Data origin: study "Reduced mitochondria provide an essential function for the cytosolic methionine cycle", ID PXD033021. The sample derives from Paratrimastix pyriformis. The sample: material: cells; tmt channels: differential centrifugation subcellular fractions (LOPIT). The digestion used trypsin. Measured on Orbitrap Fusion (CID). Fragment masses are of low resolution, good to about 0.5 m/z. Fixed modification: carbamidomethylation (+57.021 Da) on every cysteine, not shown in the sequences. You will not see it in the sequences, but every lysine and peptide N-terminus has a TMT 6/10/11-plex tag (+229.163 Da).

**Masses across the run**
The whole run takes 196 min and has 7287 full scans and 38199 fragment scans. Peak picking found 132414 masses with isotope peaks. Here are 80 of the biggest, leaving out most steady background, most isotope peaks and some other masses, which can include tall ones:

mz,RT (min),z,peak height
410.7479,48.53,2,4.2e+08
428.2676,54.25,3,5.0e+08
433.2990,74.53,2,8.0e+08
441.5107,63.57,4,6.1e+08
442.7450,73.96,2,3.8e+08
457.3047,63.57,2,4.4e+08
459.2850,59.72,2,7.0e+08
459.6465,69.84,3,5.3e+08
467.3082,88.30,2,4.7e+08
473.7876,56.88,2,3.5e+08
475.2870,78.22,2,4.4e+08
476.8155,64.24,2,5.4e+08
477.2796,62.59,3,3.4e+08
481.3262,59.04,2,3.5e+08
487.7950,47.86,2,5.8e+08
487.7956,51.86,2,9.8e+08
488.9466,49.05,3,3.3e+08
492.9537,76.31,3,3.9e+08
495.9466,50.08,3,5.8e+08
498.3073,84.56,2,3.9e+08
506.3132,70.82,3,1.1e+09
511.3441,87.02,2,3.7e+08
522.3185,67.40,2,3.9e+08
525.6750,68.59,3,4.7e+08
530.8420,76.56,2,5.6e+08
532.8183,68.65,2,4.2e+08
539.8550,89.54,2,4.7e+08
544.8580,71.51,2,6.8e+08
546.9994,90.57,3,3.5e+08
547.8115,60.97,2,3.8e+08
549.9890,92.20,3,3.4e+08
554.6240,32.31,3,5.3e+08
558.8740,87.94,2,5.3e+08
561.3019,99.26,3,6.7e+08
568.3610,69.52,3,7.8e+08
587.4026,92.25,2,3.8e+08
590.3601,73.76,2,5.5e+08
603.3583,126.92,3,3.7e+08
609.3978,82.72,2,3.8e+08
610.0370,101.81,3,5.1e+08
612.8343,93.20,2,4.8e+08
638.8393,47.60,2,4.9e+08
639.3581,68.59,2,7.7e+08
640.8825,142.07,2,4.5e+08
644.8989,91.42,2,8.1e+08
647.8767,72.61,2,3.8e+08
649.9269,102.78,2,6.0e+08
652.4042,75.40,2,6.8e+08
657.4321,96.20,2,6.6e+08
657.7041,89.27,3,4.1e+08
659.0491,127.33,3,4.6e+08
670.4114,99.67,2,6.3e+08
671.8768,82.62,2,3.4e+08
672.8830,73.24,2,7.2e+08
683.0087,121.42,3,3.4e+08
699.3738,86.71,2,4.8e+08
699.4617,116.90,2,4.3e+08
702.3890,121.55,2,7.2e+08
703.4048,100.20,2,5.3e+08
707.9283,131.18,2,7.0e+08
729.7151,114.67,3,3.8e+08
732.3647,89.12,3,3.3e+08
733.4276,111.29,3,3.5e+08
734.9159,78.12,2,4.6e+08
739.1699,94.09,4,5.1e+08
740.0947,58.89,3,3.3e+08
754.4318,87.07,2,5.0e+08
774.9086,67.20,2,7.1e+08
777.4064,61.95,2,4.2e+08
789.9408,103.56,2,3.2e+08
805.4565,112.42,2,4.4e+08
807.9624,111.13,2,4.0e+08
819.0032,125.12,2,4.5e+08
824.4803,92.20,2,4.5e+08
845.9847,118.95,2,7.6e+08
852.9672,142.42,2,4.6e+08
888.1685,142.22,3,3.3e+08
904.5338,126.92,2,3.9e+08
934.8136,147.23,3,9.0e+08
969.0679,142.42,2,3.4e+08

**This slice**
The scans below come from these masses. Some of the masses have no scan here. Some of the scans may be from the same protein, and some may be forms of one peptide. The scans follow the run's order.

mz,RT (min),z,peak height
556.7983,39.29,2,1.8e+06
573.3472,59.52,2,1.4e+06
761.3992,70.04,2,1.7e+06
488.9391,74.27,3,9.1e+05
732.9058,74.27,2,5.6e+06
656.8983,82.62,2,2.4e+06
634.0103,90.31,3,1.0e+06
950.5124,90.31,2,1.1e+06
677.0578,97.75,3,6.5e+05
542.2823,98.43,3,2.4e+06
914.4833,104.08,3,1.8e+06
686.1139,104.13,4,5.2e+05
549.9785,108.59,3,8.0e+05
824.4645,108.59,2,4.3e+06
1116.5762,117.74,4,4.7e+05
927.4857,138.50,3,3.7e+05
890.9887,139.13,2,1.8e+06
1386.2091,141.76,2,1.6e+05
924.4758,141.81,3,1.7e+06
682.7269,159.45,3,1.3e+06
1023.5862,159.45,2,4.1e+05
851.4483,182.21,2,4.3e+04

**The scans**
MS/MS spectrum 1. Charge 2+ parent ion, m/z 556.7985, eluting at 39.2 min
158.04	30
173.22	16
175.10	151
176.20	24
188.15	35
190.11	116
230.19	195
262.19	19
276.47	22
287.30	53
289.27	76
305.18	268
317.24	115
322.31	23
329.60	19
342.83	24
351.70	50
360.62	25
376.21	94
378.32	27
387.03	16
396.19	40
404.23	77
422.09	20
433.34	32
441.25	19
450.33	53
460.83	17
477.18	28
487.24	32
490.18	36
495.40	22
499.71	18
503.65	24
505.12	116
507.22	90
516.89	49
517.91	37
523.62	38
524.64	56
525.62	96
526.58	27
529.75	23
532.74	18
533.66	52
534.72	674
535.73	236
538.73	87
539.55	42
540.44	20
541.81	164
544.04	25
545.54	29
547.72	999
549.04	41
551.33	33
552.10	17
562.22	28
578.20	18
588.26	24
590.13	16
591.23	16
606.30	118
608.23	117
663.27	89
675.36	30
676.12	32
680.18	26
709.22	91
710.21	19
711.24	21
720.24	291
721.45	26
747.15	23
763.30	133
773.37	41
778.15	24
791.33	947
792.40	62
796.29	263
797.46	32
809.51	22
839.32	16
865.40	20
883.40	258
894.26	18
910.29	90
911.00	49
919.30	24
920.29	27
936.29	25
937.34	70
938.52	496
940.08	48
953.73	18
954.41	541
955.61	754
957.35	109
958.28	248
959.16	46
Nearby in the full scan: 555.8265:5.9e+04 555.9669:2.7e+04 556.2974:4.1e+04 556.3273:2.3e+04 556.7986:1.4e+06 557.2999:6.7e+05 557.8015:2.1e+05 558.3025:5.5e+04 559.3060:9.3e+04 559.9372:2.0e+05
Explained peaks: 547.72 is precursor-H2O^2, 791.33 is b(7), 938.52 is b(8), 720.24 is b(6), 796.29 is y(8), 175.10 is y(1), 763.30 is a(7), 606.30 is b(4), 608.23 is y(6), 505.12 is b(3), 317.24 is b(1), 376.21 is a(2) or y(3)-NH3, 709.22 is y(7), 507.22 is y(5), 663.27 is b(5), 404.23 is b(2), 289.27 is a(1), 792.40 is b(7) isotope, 773.37 is b(7)-H2O, 490.18 is y(5)-NH3, 487.24 is b(3)-H2O, 797.46 is y(8) isotope, 158.04 is y(1)-NH3, 477.18 is a(3), 588.26 is b(4)-H2O, 322.31 is y(2), 710.21 is y(7) isotope
Interpretation: SSTTGGAFR
Estimated confidence: very high

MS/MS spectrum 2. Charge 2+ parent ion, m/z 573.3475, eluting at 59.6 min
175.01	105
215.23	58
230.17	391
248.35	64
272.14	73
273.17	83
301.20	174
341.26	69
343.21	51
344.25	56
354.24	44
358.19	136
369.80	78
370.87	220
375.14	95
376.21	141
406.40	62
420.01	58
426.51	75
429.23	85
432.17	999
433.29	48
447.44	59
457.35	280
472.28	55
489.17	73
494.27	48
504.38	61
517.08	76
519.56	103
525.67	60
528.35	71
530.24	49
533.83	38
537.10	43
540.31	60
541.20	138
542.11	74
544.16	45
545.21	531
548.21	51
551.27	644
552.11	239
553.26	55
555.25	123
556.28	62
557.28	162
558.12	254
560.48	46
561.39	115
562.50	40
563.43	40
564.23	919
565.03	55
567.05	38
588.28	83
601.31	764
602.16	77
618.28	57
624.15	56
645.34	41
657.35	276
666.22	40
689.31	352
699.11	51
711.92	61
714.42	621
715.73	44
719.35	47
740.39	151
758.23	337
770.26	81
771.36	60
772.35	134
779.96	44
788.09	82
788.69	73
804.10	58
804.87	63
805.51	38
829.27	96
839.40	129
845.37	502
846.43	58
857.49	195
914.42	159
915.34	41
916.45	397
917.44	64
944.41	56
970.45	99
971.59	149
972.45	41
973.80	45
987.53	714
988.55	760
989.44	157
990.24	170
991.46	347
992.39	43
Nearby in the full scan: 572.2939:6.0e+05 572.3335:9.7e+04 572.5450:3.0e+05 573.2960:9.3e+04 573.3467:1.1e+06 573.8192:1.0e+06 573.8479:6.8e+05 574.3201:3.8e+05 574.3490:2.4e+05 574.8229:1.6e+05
Explained peaks: 564.23 is precursor-H2O^2, 845.37 is y(9), 689.31 is y(7), 758.23 is b(6), 457.35 is b(3), 657.35 is b(5), 558.12 is b(4), 857.49 is b(7), 301.20 is b(1), 914.42 is b(8), 740.39 is b(6)-H2O, 971.59 is b(9), 358.19 is b(2), 839.40 is b(7)-H2O, 175.01 is y(1), 429.23 is a(3), 273.17 is a(1), 588.28 is y(6), 489.17 is y(5), 272.14 is y(3)-NH3, 540.31 is b(4)-H2O, 846.43 is y(9) isotope, 530.24 is a(4), 915.34 is b(8) isotope, 972.45 is b(9) isotope
Interpretation: AGVTVTVGGR
Estimated confidence: very high

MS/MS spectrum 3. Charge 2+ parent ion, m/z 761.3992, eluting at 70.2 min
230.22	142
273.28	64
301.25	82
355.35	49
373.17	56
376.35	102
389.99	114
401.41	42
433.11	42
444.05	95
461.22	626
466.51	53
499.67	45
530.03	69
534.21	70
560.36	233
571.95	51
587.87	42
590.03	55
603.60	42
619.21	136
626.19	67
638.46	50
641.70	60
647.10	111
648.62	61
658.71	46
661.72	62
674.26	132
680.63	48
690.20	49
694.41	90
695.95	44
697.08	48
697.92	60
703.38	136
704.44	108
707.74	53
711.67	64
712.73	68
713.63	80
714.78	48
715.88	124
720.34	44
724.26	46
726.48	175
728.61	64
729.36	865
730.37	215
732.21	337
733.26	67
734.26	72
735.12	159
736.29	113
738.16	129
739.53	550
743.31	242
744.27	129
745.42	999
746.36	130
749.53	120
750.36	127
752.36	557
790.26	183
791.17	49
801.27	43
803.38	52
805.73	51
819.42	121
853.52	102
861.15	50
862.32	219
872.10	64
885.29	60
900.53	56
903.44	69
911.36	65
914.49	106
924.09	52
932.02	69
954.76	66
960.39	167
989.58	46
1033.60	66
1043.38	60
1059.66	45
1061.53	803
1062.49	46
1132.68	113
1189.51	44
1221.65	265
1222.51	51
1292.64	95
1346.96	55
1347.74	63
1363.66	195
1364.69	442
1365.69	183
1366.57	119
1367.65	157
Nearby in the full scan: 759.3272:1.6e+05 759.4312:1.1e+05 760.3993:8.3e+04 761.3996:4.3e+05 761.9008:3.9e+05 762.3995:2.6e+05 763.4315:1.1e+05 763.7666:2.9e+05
Explained peaks: 1061.53 is y(11), 461.22 is y(5) or b(2), 752.36 is precursor-H2O^2, 732.21 is b(5), 1221.65 is y(12), 790.26 is y(8), 960.39 is y(10), 619.21 is b(4), 703.38 is y(7), 819.42 is b(6), 389.99 is y(4), 1132.68 is b(9), 914.49 is b(7)-H2O, 301.25 is b(1), 534.21 is a(3), 903.44 is y(9), 733.26 is b(5) isotope, 273.28 is a(1), 1347.74 is b(12), 373.17 is y(4)-NH3, 1222.51 is y(12) isotope, 791.17 is y(8) isotope, 1062.49 is y(11) isotope, 1189.51 is b(10), 801.27 is b(6)-H2O, 433.11 is a(2)
Interpretation: ACTGLSLQ(+0.98)AGGTR
Estimated confidence: high

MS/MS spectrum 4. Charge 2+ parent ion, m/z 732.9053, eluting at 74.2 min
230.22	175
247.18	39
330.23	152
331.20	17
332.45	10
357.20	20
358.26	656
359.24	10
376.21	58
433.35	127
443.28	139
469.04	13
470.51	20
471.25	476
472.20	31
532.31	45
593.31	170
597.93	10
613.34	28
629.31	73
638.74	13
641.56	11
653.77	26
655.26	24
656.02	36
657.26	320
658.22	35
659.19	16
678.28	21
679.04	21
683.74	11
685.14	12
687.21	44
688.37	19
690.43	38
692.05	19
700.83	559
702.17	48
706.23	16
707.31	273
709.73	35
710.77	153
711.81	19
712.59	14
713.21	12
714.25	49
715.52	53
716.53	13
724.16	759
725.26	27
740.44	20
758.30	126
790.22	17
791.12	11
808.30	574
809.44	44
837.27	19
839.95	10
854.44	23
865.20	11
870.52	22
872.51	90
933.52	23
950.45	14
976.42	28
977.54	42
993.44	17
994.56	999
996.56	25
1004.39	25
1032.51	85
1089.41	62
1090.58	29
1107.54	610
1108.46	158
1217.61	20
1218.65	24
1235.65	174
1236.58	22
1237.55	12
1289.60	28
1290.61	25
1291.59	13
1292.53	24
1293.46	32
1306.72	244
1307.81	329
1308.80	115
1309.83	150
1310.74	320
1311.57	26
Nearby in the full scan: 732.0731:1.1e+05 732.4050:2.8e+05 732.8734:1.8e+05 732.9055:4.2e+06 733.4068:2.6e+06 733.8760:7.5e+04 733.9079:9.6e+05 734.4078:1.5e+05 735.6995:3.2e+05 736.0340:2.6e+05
Explained peaks: 994.56 is y(6), 724.16 is precursor-H2O^2, 358.26 is b(1), 1107.54 is y(7), 808.30 is y(5), 471.25 is b(2), 657.26 is b(3), 707.31 is y(4), 593.31 is y(3), 1108.46 is y(7) isotope, 330.23 is a(1), 443.28 is a(2), 433.35 is y(2), 758.30 is b(4), 872.51 is b(5), 1032.51 is b(6), 629.31 is a(3), 376.21 is y(1), 809.44 is y(5) isotope, 977.54 is y(6)-NH3, 690.43 is y(4)-NH3, 658.22 is b(3) isotope, 472.20 is b(2) isotope, 976.42 is y(6)-H2O, 854.44 is b(5)-H2O
Interpretation: QIWTNCGK
Estimated confidence: very high

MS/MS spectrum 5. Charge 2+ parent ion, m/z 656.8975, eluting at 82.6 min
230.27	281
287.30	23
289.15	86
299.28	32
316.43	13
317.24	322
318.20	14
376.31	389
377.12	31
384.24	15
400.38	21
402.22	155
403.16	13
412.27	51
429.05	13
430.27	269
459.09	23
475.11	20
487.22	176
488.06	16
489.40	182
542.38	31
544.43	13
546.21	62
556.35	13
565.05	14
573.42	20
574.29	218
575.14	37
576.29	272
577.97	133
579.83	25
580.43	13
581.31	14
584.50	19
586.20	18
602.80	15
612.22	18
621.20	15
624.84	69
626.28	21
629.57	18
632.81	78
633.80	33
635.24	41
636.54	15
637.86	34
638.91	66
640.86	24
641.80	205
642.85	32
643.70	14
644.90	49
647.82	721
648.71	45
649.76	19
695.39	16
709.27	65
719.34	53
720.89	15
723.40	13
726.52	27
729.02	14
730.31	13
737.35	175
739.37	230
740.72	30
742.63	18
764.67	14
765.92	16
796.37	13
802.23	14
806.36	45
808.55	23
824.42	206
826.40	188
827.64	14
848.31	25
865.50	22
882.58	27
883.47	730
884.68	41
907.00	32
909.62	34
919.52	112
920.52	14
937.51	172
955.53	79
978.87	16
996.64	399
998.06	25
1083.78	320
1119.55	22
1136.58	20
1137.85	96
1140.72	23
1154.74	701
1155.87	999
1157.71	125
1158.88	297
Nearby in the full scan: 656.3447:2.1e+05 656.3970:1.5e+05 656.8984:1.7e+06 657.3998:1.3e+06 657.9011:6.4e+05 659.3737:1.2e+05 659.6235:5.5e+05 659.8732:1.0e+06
Explained peaks: 883.47 is y(6), 647.82 is precursor-H2O^2, 996.64 is y(7), 376.31 is y(1), 317.24 is b(1), 576.29 is y(3), 430.27 is b(2), 739.37 is y(4), 574.29 is b(4), 824.42 is b(6), 826.40 is y(5), 489.40 is y(2), 487.22 is b(3), 737.35 is b(5), 937.51 is b(7), 402.22 is a(2), 919.52 is b(7)-H2O, 289.15 is a(1), 719.34 is b(5)-H2O, 412.27 is b(2)-H2O, 806.36 is b(6)-H2O, 575.14 is b(4) isotope, 377.12 is y(1) isotope, 808.55 is y(5)-H2O, 865.50 is y(6)-H2O, 488.06 is b(3) isotope, 920.52 is b(7)-H2O isotope
Interpretation: SIGSYSLK
Estimated confidence: very high

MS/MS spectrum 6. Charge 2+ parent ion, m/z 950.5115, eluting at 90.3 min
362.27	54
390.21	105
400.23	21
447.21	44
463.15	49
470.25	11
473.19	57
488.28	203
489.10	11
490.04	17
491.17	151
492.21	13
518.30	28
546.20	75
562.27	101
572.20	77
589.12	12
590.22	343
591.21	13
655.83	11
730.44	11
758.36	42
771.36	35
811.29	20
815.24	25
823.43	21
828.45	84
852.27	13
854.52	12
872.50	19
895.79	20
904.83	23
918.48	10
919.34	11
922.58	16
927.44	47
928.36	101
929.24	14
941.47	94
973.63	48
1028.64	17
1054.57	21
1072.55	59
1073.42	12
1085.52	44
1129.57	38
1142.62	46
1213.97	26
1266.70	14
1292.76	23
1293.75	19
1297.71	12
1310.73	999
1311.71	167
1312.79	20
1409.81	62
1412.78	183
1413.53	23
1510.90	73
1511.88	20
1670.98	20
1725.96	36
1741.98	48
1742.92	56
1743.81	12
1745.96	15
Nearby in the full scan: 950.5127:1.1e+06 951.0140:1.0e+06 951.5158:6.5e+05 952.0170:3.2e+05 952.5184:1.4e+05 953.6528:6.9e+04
Explained peaks: 1310.73 is y(14), 590.22 is b(3), 488.28 is y(4), 1412.78 is b(13), 1311.71 is y(14) isotope, 491.17 is b(2), 390.21 is b(1), 562.27 is a(3), 941.47 is precursor-H2O^2, 828.45 is y(8), 1510.90 is y(16), 1409.81 is y(15), 1072.55 is b(9), 473.19 is b(2)-H2O, 362.27 is a(1), 463.15 is a(2), 973.63 is b(8), 927.44 is y(9), 1142.62 is y(12), 1085.52 is y(11), 758.36 is b(5), 1129.57 is b(10), 1725.96 is b(16), 771.36 is y(7), 1292.76 is y(14)-H2O, 1054.57 is b(9)-H2O, 872.50 is b(7), 591.21 is b(3) isotope, 492.21 is b(2) isotope, 1297.71 is b(12), 1073.42 is b(9) isotope, 489.10 is y(4) isotope
Interpretation: CTVPAGGTVGPADVTLR
Estimated confidence: very high

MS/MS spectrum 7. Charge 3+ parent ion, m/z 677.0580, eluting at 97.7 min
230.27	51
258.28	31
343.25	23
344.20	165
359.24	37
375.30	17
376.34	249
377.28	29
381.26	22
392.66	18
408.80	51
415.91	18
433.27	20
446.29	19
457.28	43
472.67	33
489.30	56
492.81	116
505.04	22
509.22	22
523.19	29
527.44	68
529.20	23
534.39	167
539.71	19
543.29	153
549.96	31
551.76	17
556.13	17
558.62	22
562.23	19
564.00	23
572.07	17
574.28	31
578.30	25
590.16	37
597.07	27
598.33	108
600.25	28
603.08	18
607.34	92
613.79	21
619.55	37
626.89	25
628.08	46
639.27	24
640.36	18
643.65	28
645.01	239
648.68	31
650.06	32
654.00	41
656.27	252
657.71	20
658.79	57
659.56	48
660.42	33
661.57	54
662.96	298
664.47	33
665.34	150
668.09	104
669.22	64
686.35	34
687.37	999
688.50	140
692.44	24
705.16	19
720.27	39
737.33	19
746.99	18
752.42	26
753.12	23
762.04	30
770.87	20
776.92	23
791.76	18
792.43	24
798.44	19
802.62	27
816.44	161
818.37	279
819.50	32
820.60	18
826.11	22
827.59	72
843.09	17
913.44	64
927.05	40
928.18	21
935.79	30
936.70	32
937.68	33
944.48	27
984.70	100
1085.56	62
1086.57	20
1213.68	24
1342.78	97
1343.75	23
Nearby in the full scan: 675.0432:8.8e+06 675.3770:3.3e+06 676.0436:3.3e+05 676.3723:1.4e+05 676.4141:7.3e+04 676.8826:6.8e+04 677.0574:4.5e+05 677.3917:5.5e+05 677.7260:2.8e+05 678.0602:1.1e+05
Explained peaks: 687.37 is y(4) or b(5), 662.96 is b(11)-H2O^2 or y(10)-H2O^2, 818.37 is b(14)-H2O^2, 376.34 is y(1), 534.39 is b(9)-H2O^2, 344.20 is y(4)^2 or b(5)^2, 816.44 is y(5), 543.29 is b(9)^2, 492.81 is b(8)^2, 598.33 is b(10)-H2O^2, 984.70 is b(8), 1342.78 is y(10) or b(11), 607.34 is b(10)^2, 913.44 is b(7), 1085.56 is b(9), 457.28 is b(7)^2, 359.24 is y(1)-NH3, 574.28 is b(4), 377.28 is y(1) isotope, 944.48 is y(6), 1213.68 is b(10), 770.87 is b(13)^2, 1086.57 is b(9) isotope
Interpretation: SVTGLPEATQEPTLK
Estimated confidence: very high

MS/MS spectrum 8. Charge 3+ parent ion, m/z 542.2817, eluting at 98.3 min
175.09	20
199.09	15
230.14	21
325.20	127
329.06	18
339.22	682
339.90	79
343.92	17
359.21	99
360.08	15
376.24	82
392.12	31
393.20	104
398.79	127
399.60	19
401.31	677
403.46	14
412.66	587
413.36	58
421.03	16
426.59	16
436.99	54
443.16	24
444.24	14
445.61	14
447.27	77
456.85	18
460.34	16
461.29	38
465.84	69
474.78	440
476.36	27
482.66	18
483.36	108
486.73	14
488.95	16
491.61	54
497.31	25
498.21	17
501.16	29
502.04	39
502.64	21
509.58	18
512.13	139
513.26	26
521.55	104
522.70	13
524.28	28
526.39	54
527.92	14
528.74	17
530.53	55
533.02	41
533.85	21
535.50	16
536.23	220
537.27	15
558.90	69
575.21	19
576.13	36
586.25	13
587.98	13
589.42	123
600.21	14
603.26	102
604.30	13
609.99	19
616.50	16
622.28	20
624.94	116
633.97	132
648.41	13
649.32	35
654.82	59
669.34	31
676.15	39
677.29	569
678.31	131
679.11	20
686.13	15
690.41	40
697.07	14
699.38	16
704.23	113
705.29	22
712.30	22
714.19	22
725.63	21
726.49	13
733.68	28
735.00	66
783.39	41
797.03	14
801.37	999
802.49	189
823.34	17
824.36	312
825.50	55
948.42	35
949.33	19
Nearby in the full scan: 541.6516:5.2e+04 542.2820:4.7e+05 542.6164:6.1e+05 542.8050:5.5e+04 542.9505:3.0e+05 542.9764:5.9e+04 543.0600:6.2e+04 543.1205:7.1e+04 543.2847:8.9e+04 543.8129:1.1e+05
Explained peaks: 801.37 is y(7), 339.22 is b(3)^2, 401.31 is y(7)^2, 412.66 is b(4)^2, 677.29 is b(3), 474.78 is y(8)^2, 824.36 is b(4), 536.23 is precursor-H2O^3, 802.49 is y(7) isotope, 512.13 is b(6)^2 or a(2), 633.97 is b(8)^2, 678.31 is b(3) isotope, 624.94 is b(8)-H2O^2, 704.23 is y(6), 393.20 is b(1), 603.26 is y(5), 359.21 is y(3), 825.50 is b(4) isotope, 783.39 is y(7)-H2O, 461.29 is b(5)^2, 649.32 is a(3), 948.42 is y(8), 669.34 is b(9)^2, 705.29 is y(6) isotope, 175.09 is y(1), 949.33 is y(8) isotope, 360.08 is y(3) isotope, 604.30 is y(5) isotope
Interpretation: YFHFPTEDALR
Estimated confidence: very high

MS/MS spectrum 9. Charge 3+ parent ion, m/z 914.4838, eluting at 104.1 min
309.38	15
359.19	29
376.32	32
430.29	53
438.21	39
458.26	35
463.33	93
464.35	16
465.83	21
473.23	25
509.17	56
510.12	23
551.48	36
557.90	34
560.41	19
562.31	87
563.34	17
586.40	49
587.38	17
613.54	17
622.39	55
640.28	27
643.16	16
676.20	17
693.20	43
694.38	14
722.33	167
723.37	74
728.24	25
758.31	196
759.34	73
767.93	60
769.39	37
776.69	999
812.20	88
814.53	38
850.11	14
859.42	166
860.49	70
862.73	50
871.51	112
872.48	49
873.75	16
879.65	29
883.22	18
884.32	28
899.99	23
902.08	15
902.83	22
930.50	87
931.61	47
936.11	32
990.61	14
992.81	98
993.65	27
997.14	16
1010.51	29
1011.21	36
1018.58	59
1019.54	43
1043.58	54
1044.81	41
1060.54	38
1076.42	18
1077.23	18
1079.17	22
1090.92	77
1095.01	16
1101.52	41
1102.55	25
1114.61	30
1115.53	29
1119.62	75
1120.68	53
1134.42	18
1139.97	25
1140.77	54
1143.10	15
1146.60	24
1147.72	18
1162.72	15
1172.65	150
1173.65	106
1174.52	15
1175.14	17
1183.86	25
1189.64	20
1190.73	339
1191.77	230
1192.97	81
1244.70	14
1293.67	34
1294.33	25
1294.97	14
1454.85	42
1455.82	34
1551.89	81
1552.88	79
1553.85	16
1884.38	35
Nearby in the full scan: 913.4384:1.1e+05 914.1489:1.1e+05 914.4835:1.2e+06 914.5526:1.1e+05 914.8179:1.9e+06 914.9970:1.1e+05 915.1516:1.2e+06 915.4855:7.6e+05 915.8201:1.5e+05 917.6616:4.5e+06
Explained peaks: 776.69 is y(12)^2, 1190.73 is b(9), 1191.77 is b(9) isotope, 758.31 is b(5), 722.33 is y(4), 859.42 is y(5), 1172.65 is b(9)-H2O, 871.51 is b(6), 992.81 is y(16)^2, 463.33 is y(2), 812.20 is y(13)^2, 562.31 is y(3), 930.50 is y(6), 1551.89 is y(12), 1552.88 is y(12) isotope, 1119.62 is b(8), 723.37 is y(4) isotope, 759.34 is b(5) isotope, 860.49 is y(5) isotope, 1018.58 is b(7), 622.39 is y(9)^2, 1043.58 is y(7), 1120.68 is b(8) isotope, 862.73 is y(14)^2, 872.48 is b(6) isotope, 586.40 is b(3), 931.61 is y(6) isotope, 1019.54 is b(7) isotope, 1454.85 is y(11), 1101.52 is b(8)-H2O, 814.53 is b(13)^2, 458.26 is b(2), 1455.82 is y(11) isotope, 557.90 is y(8)^2, 376.32 is y(1), 936.11 is y(15)^2, 1114.61 is y(8), 1010.51 is b(17)^2, 359.19 is b(1), 728.24 is y(11)^2, 465.83 is y(6)^2, 587.38 is b(3) isotope, 563.34 is y(3) isotope, 464.35 is y(2) isotope
Interpretation: EVQGDLFTAPPNEALAHCVSK
Estimated confidence: very high

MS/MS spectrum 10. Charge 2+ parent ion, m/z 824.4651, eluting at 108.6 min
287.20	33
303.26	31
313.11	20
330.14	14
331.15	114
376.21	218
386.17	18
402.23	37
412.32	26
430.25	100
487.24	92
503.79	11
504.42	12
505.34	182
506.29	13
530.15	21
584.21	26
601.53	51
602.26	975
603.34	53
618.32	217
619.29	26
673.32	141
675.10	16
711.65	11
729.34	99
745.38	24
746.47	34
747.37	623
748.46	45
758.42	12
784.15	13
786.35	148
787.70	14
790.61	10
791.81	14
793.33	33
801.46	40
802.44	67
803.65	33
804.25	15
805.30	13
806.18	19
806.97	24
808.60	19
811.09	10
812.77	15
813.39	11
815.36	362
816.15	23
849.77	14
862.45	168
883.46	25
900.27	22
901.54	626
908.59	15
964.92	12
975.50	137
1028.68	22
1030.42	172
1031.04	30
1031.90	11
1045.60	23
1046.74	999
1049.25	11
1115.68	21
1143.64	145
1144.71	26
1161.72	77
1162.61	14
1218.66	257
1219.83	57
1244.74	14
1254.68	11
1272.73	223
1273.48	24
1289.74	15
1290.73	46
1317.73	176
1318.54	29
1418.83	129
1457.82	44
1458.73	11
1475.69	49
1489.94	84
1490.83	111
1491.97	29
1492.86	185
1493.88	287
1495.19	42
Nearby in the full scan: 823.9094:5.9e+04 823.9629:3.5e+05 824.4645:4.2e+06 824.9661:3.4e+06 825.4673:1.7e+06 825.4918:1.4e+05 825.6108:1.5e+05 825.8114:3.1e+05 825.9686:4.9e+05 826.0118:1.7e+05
Explained peaks: 1046.74 is y(7), 602.26 is b(4), 901.54 is b(7), 747.37 is y(4), 815.36 is precursor-H2O^2, 1218.66 is y(9), 1272.73 is b(10), 376.21 is y(1), 618.32 is y(3), 505.34 is y(2), 1317.73 is y(10), 1030.42 is b(8), 862.45 is y(5), 786.35 is b(6), 1143.64 is b(9), 673.32 is b(5), 975.50 is y(6), 331.15 is b(1), 430.25 is b(2), 729.34 is y(4)-H2O, 487.24 is b(3), 1219.83 is y(9) isotope, 603.34 is b(4) isotope, 748.46 is y(4) isotope, 402.23 is a(2), 303.26 is a(1), 1318.54 is y(10) isotope, 412.32 is b(2)-H2O, 619.29 is y(3) isotope, 584.21 is b(4)-H2O, 1144.71 is b(9) isotope, 883.46 is b(7)-H2O, 506.29 is y(2) isotope
Interpretation: TVGDALDELEK
Estimated confidence: very high

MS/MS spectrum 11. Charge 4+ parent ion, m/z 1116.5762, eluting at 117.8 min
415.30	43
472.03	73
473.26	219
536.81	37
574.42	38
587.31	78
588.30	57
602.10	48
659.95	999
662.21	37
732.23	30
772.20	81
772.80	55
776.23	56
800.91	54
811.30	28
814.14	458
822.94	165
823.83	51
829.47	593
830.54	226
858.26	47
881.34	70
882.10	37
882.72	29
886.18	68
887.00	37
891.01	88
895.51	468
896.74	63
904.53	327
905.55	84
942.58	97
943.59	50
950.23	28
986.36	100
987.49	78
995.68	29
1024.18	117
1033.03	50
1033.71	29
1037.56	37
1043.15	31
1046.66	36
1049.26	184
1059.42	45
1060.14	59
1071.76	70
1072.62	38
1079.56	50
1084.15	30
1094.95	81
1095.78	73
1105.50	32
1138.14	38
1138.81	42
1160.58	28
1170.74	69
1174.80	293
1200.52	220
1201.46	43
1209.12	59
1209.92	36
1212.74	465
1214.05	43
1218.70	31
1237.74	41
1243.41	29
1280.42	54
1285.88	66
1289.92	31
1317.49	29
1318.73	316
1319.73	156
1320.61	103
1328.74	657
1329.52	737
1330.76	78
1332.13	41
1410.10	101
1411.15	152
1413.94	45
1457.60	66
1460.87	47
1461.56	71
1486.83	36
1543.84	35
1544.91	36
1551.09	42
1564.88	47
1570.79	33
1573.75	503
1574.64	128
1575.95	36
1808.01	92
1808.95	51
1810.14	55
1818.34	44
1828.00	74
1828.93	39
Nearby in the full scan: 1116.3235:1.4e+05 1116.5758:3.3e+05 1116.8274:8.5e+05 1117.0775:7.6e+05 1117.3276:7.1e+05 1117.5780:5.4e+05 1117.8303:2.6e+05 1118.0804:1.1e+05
Explained peaks: 659.95 is b(7)^2, 1328.74 is y(23)^2, 829.47 is y(6), 1573.75 is y(27)^2, 1212.74 is b(28)^3, 904.53 is b(11)^2, 1318.73 is b(7), 1174.80 is b(27)^3, 830.54 is y(6) isotope, 473.26 is y(2), 1049.26 is y(27)^3, 822.94 is b(10)^2, 1319.73 is b(7) isotope, 1024.18 is y(17)^2, 1410.10 is y(24)^2, 942.58 is y(7), 1808.01 is b(11), 1094.95 is y(19)^2, 1071.76 is y(8), 1170.74 is y(9), 1209.12 is b(17)^2, 1033.03 is b(13)^2, 1460.87 is y(25)^2, 1237.74 is b(18)^2, 574.42 is y(3), 1544.91 is b(9) isotope, 1543.84 is b(9)
Interpretation: KPVCEMDPQTYPCPIAAGPWGVHQDVEIPSATPK
Estimated confidence: very high

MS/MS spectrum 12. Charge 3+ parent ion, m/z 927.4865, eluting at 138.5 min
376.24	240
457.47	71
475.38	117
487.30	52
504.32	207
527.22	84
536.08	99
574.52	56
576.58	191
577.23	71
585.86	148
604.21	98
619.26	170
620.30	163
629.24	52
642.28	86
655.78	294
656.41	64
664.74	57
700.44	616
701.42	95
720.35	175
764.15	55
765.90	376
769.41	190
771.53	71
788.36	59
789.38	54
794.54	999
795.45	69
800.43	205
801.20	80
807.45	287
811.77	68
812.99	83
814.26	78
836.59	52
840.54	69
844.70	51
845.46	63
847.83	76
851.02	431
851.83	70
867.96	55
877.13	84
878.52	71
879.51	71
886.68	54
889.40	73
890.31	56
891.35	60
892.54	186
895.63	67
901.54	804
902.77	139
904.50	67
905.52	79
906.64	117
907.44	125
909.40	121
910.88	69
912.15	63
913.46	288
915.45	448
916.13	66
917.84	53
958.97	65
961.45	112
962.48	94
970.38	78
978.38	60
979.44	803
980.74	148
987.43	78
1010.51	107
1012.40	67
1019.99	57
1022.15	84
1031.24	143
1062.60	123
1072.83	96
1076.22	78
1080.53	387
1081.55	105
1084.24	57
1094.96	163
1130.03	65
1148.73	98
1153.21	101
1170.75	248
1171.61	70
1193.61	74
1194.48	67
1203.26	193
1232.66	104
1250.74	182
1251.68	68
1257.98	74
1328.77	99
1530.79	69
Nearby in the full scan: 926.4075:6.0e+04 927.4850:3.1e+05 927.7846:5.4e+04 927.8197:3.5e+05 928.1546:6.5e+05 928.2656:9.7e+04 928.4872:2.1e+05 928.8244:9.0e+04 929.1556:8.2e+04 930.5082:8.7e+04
Explained peaks: 794.54 is b(15)^2, 901.54 is b(17)^2, 979.44 is y(7), 700.44 is b(13)^2, 851.02 is b(16)^2, 1080.53 is y(8), 765.90 is b(14)^2, 913.46 is b(7), 807.45 is y(5), 1170.75 is b(10), 376.24 is y(1), 504.32 is y(2), 800.43 is b(6), 1203.26 is b(23)^2, 892.54 is b(17)-H2O^2, 1250.74 is y(10), 720.35 is y(4), 619.26 is y(3), 585.86 is b(10)^2, 1031.24 is b(20)^2, 1062.60 is y(8)-H2O, 961.45 is y(7)-H2O, 1232.66 is y(23)^2 or y(10)-H2O, 1328.77 is b(12), 604.21 is b(4), 1022.15 is b(20)-H2O^2, 1193.61 is y(9), 1171.61 is b(10) isotope, 1530.79 is b(14), 1251.68 is y(10) isotope, 1194.48 is y(9) isotope, 904.50 is y(6)-H2O, 1130.03 is b(22)-H2O^2, 487.30 is y(2)-NH3
Interpretation: SATDPVIGTVSAAMGLTGDSTDQK
Estimated confidence: very high

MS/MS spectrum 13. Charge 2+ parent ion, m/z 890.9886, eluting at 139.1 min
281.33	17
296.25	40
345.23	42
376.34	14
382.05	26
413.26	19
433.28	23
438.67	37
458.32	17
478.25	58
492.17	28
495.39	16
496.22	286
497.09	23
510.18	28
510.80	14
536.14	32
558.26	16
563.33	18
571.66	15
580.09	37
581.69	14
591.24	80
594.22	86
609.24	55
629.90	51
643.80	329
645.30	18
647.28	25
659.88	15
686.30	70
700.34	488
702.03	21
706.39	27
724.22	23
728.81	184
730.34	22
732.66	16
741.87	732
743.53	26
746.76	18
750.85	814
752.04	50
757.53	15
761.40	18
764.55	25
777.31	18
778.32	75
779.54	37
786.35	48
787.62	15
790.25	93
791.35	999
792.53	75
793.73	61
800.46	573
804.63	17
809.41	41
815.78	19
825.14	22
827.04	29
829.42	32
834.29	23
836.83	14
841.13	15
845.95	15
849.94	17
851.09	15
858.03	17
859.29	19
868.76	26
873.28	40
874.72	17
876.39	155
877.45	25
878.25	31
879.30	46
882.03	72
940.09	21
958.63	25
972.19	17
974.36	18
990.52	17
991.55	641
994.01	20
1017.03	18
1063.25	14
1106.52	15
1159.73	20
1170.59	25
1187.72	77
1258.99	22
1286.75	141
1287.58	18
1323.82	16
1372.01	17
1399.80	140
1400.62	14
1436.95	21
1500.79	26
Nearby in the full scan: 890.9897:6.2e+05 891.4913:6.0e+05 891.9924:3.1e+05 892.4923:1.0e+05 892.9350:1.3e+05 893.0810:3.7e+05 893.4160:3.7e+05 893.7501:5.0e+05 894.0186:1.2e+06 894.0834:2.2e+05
Explained peaks: 750.85 is b(11)^2, 991.55 is b(6), 800.46 is b(12)^2, 700.34 is b(10)^2, 643.80 is b(9)^2, 496.22 is b(6)^2, 876.39 is b(5), 1286.75 is b(9), 1399.80 is b(10), 790.25 is y(7), 594.22 is y(5), 1187.72 is b(8), 882.03 is precursor-H2O^2, 345.23 is b(1), 382.05 is y(3), 743.53 is b(4)-H2O, 1500.79 is b(11), 1170.59 is b(8)-NH3, 877.45 is b(5) isotope, 1436.95 is y(12), 1287.58 is b(9) isotope, 1400.62 is b(10) isotope
Interpretation: DIFRDDPVVITVY
Estimated confidence: very high

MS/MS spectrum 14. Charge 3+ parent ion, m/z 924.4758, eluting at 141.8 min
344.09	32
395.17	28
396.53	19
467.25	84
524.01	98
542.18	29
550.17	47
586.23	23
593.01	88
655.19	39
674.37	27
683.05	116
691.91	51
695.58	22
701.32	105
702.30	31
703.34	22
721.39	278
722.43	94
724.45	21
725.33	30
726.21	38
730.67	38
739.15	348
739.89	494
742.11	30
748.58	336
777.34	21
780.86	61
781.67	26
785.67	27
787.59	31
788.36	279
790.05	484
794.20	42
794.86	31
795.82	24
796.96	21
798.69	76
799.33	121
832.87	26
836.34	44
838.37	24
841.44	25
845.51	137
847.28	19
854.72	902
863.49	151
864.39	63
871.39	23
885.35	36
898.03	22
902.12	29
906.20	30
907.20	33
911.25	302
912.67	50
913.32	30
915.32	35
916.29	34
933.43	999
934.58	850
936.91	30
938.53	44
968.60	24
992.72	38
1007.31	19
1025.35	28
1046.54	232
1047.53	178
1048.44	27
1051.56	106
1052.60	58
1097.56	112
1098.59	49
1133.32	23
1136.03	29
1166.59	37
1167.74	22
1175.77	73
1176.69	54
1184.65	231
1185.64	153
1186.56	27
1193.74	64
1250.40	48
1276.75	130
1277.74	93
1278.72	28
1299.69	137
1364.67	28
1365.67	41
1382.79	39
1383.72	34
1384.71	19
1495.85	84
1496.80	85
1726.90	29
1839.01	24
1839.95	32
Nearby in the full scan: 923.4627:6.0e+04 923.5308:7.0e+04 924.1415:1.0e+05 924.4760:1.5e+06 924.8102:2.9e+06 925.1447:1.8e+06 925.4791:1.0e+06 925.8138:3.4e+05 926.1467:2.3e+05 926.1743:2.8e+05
Explained peaks: 933.43 is y(8), 854.72 is b(14)-H2O^2, 790.05 is b(13)-H2O^2, 748.58 is b(12)^2, 911.25 is b(15)-H2O^2, 788.36 is b(5), 721.39 is y(6), 1046.54 is y(9), 1184.65 is b(9), 1047.53 is y(9) isotope, 1185.64 is b(9) isotope, 863.49 is b(14)^2, 1276.75 is y(11), 799.33 is b(13)^2, 683.05 is b(11)-H2O^2, 1097.56 is b(8), 701.32 is b(4), 524.01 is y(9)^2, 722.43 is y(6) isotope, 1277.74 is y(11) isotope, 593.01 is b(9)^2, 1496.80 is b(12) isotope, 467.25 is y(8)^2, 1495.85 is b(12), 691.91 is b(11)^2, 1098.59 is b(8) isotope, 836.34 is y(7), 1382.79 is b(11), 992.72 is y(18)^2, 1166.59 is b(9)-H2O, 1383.72 is b(11) isotope, 1839.95 is b(15) isotope, 702.30 is b(4) isotope, 1364.67 is b(11)-H2O, 968.60 is b(16)^2, 1839.01 is b(15), 1167.74 is b(9)-H2O isotope, 695.58 is y(12)^2
Interpretation: IGWDSPPDSPTITELPDGNYLVR
Estimated confidence: very high

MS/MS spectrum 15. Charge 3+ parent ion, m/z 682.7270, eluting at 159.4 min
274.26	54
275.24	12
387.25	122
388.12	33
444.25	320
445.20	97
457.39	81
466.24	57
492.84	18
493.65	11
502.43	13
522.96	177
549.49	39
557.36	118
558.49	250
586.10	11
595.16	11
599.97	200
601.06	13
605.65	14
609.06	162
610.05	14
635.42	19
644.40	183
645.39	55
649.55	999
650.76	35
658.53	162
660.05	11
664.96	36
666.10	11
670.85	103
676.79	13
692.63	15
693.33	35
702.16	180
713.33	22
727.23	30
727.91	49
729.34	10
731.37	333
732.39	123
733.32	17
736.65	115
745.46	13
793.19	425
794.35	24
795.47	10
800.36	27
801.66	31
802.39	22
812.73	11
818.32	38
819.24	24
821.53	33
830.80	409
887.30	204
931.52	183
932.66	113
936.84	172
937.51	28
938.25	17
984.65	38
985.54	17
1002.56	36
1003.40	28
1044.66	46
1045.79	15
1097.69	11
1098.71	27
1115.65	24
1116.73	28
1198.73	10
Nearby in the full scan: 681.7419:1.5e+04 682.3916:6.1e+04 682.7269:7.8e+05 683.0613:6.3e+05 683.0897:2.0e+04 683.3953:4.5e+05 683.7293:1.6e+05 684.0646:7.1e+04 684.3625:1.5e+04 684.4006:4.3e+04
Explained peaks: 649.55 is b(11)-H2O^2, 793.19 is b(14)-H2O^2, 830.80 is b(15)^2, 731.37 is y(7), 444.25 is y(4), 558.49 is y(11)^2 or b(9)^2, 887.30 is b(16)^2, 599.97 is b(10)-H2O^2, 931.52 is b(7) or y(9), 644.40 is y(6), 702.16 is b(12)^2, 522.96 is b(8)^2, 936.84 is b(17)^2, 658.53 is b(11)^2, 609.06 is b(10)^2, 732.39 is y(7) isotope, 387.25 is y(3), 557.36 is y(5), 736.65 is b(13)-H2O^2, 445.20 is y(4) isotope, 645.39 is y(6) isotope, 274.26 is y(2), 1044.66 is b(8), 984.65 is y(10)-H2O, 818.32 is b(6), 1002.56 is y(10), 388.12 is y(3) isotope, 821.53 is b(15)-H2O^2, 1003.40 is y(10) isotope, 819.24 is b(6) isotope, 713.33 is y(7)-H2O, 985.54 is y(10)-H2O isotope, 1045.79 is b(8) isotope
Interpretation: LSDDGTLLATVSSLGLVR
Estimated confidence: very high

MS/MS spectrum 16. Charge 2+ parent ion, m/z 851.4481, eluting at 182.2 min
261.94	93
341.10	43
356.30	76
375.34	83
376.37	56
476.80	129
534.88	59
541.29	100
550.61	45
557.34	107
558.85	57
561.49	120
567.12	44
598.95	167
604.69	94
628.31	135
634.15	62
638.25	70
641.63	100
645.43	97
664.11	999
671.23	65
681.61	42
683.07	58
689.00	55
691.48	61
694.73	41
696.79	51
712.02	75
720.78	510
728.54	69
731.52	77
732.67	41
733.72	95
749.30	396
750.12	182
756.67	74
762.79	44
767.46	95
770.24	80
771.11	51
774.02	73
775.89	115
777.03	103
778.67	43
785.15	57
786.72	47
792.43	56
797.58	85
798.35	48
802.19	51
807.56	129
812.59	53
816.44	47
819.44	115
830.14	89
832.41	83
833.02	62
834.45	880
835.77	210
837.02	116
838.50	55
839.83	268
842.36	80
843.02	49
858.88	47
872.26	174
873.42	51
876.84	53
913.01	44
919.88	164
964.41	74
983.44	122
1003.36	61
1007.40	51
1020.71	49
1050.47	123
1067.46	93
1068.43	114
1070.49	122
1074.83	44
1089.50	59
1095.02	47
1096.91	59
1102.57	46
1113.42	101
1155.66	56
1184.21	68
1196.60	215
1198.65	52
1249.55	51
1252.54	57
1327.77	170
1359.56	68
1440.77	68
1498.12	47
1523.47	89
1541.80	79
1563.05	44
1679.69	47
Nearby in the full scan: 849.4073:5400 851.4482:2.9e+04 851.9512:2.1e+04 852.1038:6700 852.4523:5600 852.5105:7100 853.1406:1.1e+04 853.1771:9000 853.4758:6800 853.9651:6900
Explained peaks: 1196.60 is b(8), 872.26 is b(5), 1327.77 is b(9), 628.31 is b(3), 1050.47 is b(7)-H2O, 1068.43 is b(7), 261.94 is y(2), 830.14 is y(7), 375.34 is y(3), 842.36 is precursor-H2O^2, 1440.77 is b(10), 1359.56 is y(11), 634.15 is y(5), 873.42 is b(5) isotope
Interpretation: LWVDEPVQMIGW
Estimated confidence: high

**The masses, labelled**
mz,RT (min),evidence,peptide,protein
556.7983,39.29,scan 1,SSTTGGAFR,Zymogen granule membrane glycoprotein (A0ABQ8UT05)
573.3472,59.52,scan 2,AGVTVTVGGR,Zymogen granule membrane glycoprotein (A0ABQ8UT05)
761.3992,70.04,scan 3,ACTGLSLQ(+0.98)AGGTR,Zymogen granule membrane glycoprotein (A0ABQ8UT05)
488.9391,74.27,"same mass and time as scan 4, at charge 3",QIWTNCGK,Phospholipid transfer protein (A0ABQ8U8S9)
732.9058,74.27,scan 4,QIWTNCGK,Phospholipid transfer protein (A0ABQ8U8S9)
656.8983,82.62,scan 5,SIGSYSLK,Zymogen granule membrane glycoprotein (A0ABQ8UT05)
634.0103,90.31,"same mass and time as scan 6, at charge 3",CTVPAGGTVGPADVTLR,Zymogen granule membrane glycoprotein (A0ABQ8UT05)
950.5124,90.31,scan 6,CTVPAGGTVGPADVTLR,Zymogen granule membrane glycoprotein (A0ABQ8UT05)
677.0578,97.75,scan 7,SVTGLPEATQEPTLK,Zymogen granule membrane glycoprotein (A0ABQ8UT05)
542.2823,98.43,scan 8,YFHFPTEDALR,O-acetyl-ADP-ribose deacetylase 1 (A0ABQ8UKV7)
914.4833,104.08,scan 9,EVQGDLFTAPPNEALAHCVSK,O-acetyl-ADP-ribose deacetylase 1 (A0ABQ8UKV7)
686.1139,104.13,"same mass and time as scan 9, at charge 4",EVQGDLFTAPPNEALAHCVSK,O-acetyl-ADP-ribose deacetylase 1 (A0ABQ8UKV7)
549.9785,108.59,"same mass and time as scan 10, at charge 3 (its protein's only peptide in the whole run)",TVGDALDELEK,Uncharacterized protein (A0ABQ8UNJ8) (rests on one peptide)
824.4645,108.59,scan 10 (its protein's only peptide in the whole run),TVGDALDELEK,Uncharacterized protein (A0ABQ8UNJ8) (rests on one peptide)
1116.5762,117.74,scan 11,KPVCEMDPQTYPCPIAAGPWGVHQDVEIPSATPK,Phospholipid transfer protein (A0ABQ8U8S9)
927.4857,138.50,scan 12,SATDPVIGTVSAAMGLTGDSTDQK,Zymogen granule membrane glycoprotein (A0ABQ8UT05)
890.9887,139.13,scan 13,DIFRDDPVVITVY,O-acetyl-ADP-ribose deacetylase 1 (A0ABQ8UKV7)
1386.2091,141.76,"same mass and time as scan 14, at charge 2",IGWDSPPDSPTITELPDGNYLVR,Zymogen granule membrane glycoprotein (A0ABQ8UT05)
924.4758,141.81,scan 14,IGWDSPPDSPTITELPDGNYLVR,Zymogen granule membrane glycoprotein (A0ABQ8UT05)
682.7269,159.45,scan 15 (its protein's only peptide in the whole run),LSDDGTLLATVSSLGLVR,Transcription initiation factor TFIID subunit 5 (A0ABQ8UJQ3) (rests on one peptide)
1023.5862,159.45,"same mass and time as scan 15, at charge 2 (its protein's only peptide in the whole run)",LSDDGTLLATVSSLGLVR,Transcription initiation factor TFIID subunit 5 (A0ABQ8UJQ3) (rests on one peptide)
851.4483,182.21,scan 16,LWVDEPVQMIGW,Zymogen granule membrane glycoprotein (A0ABQ8UT05)

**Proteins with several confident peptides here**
- Scans 1, 2, 3, 5, 6, 7, 12, 14 and 16: 9 peptides of Zymogen granule membrane glycoprotein (PAPYR_1452, A0ABQ8UT05). These scans cover residues 206-214, 367-389, 779-802, 845-859, 1310-1321, 1454-1461, 2583-2595, 2752-2761 and 2775-2791 of its 3103 residues.
- Scans 4 and 11: 2 peptides of Phospholipid transfer protein (PAPYR_11687, A0ABQ8U8S9). These scans cover residues 23-30 and 86-119 of its 147 residues.
- Scans 8, 9 and 13: 3 peptides of O-acetyl-ADP-ribose deacetylase 1 (PAPYR_3896, A0ABQ8UKV7). These scans cover residues 5-25, 78-88 and 129-141 of its 144 residues.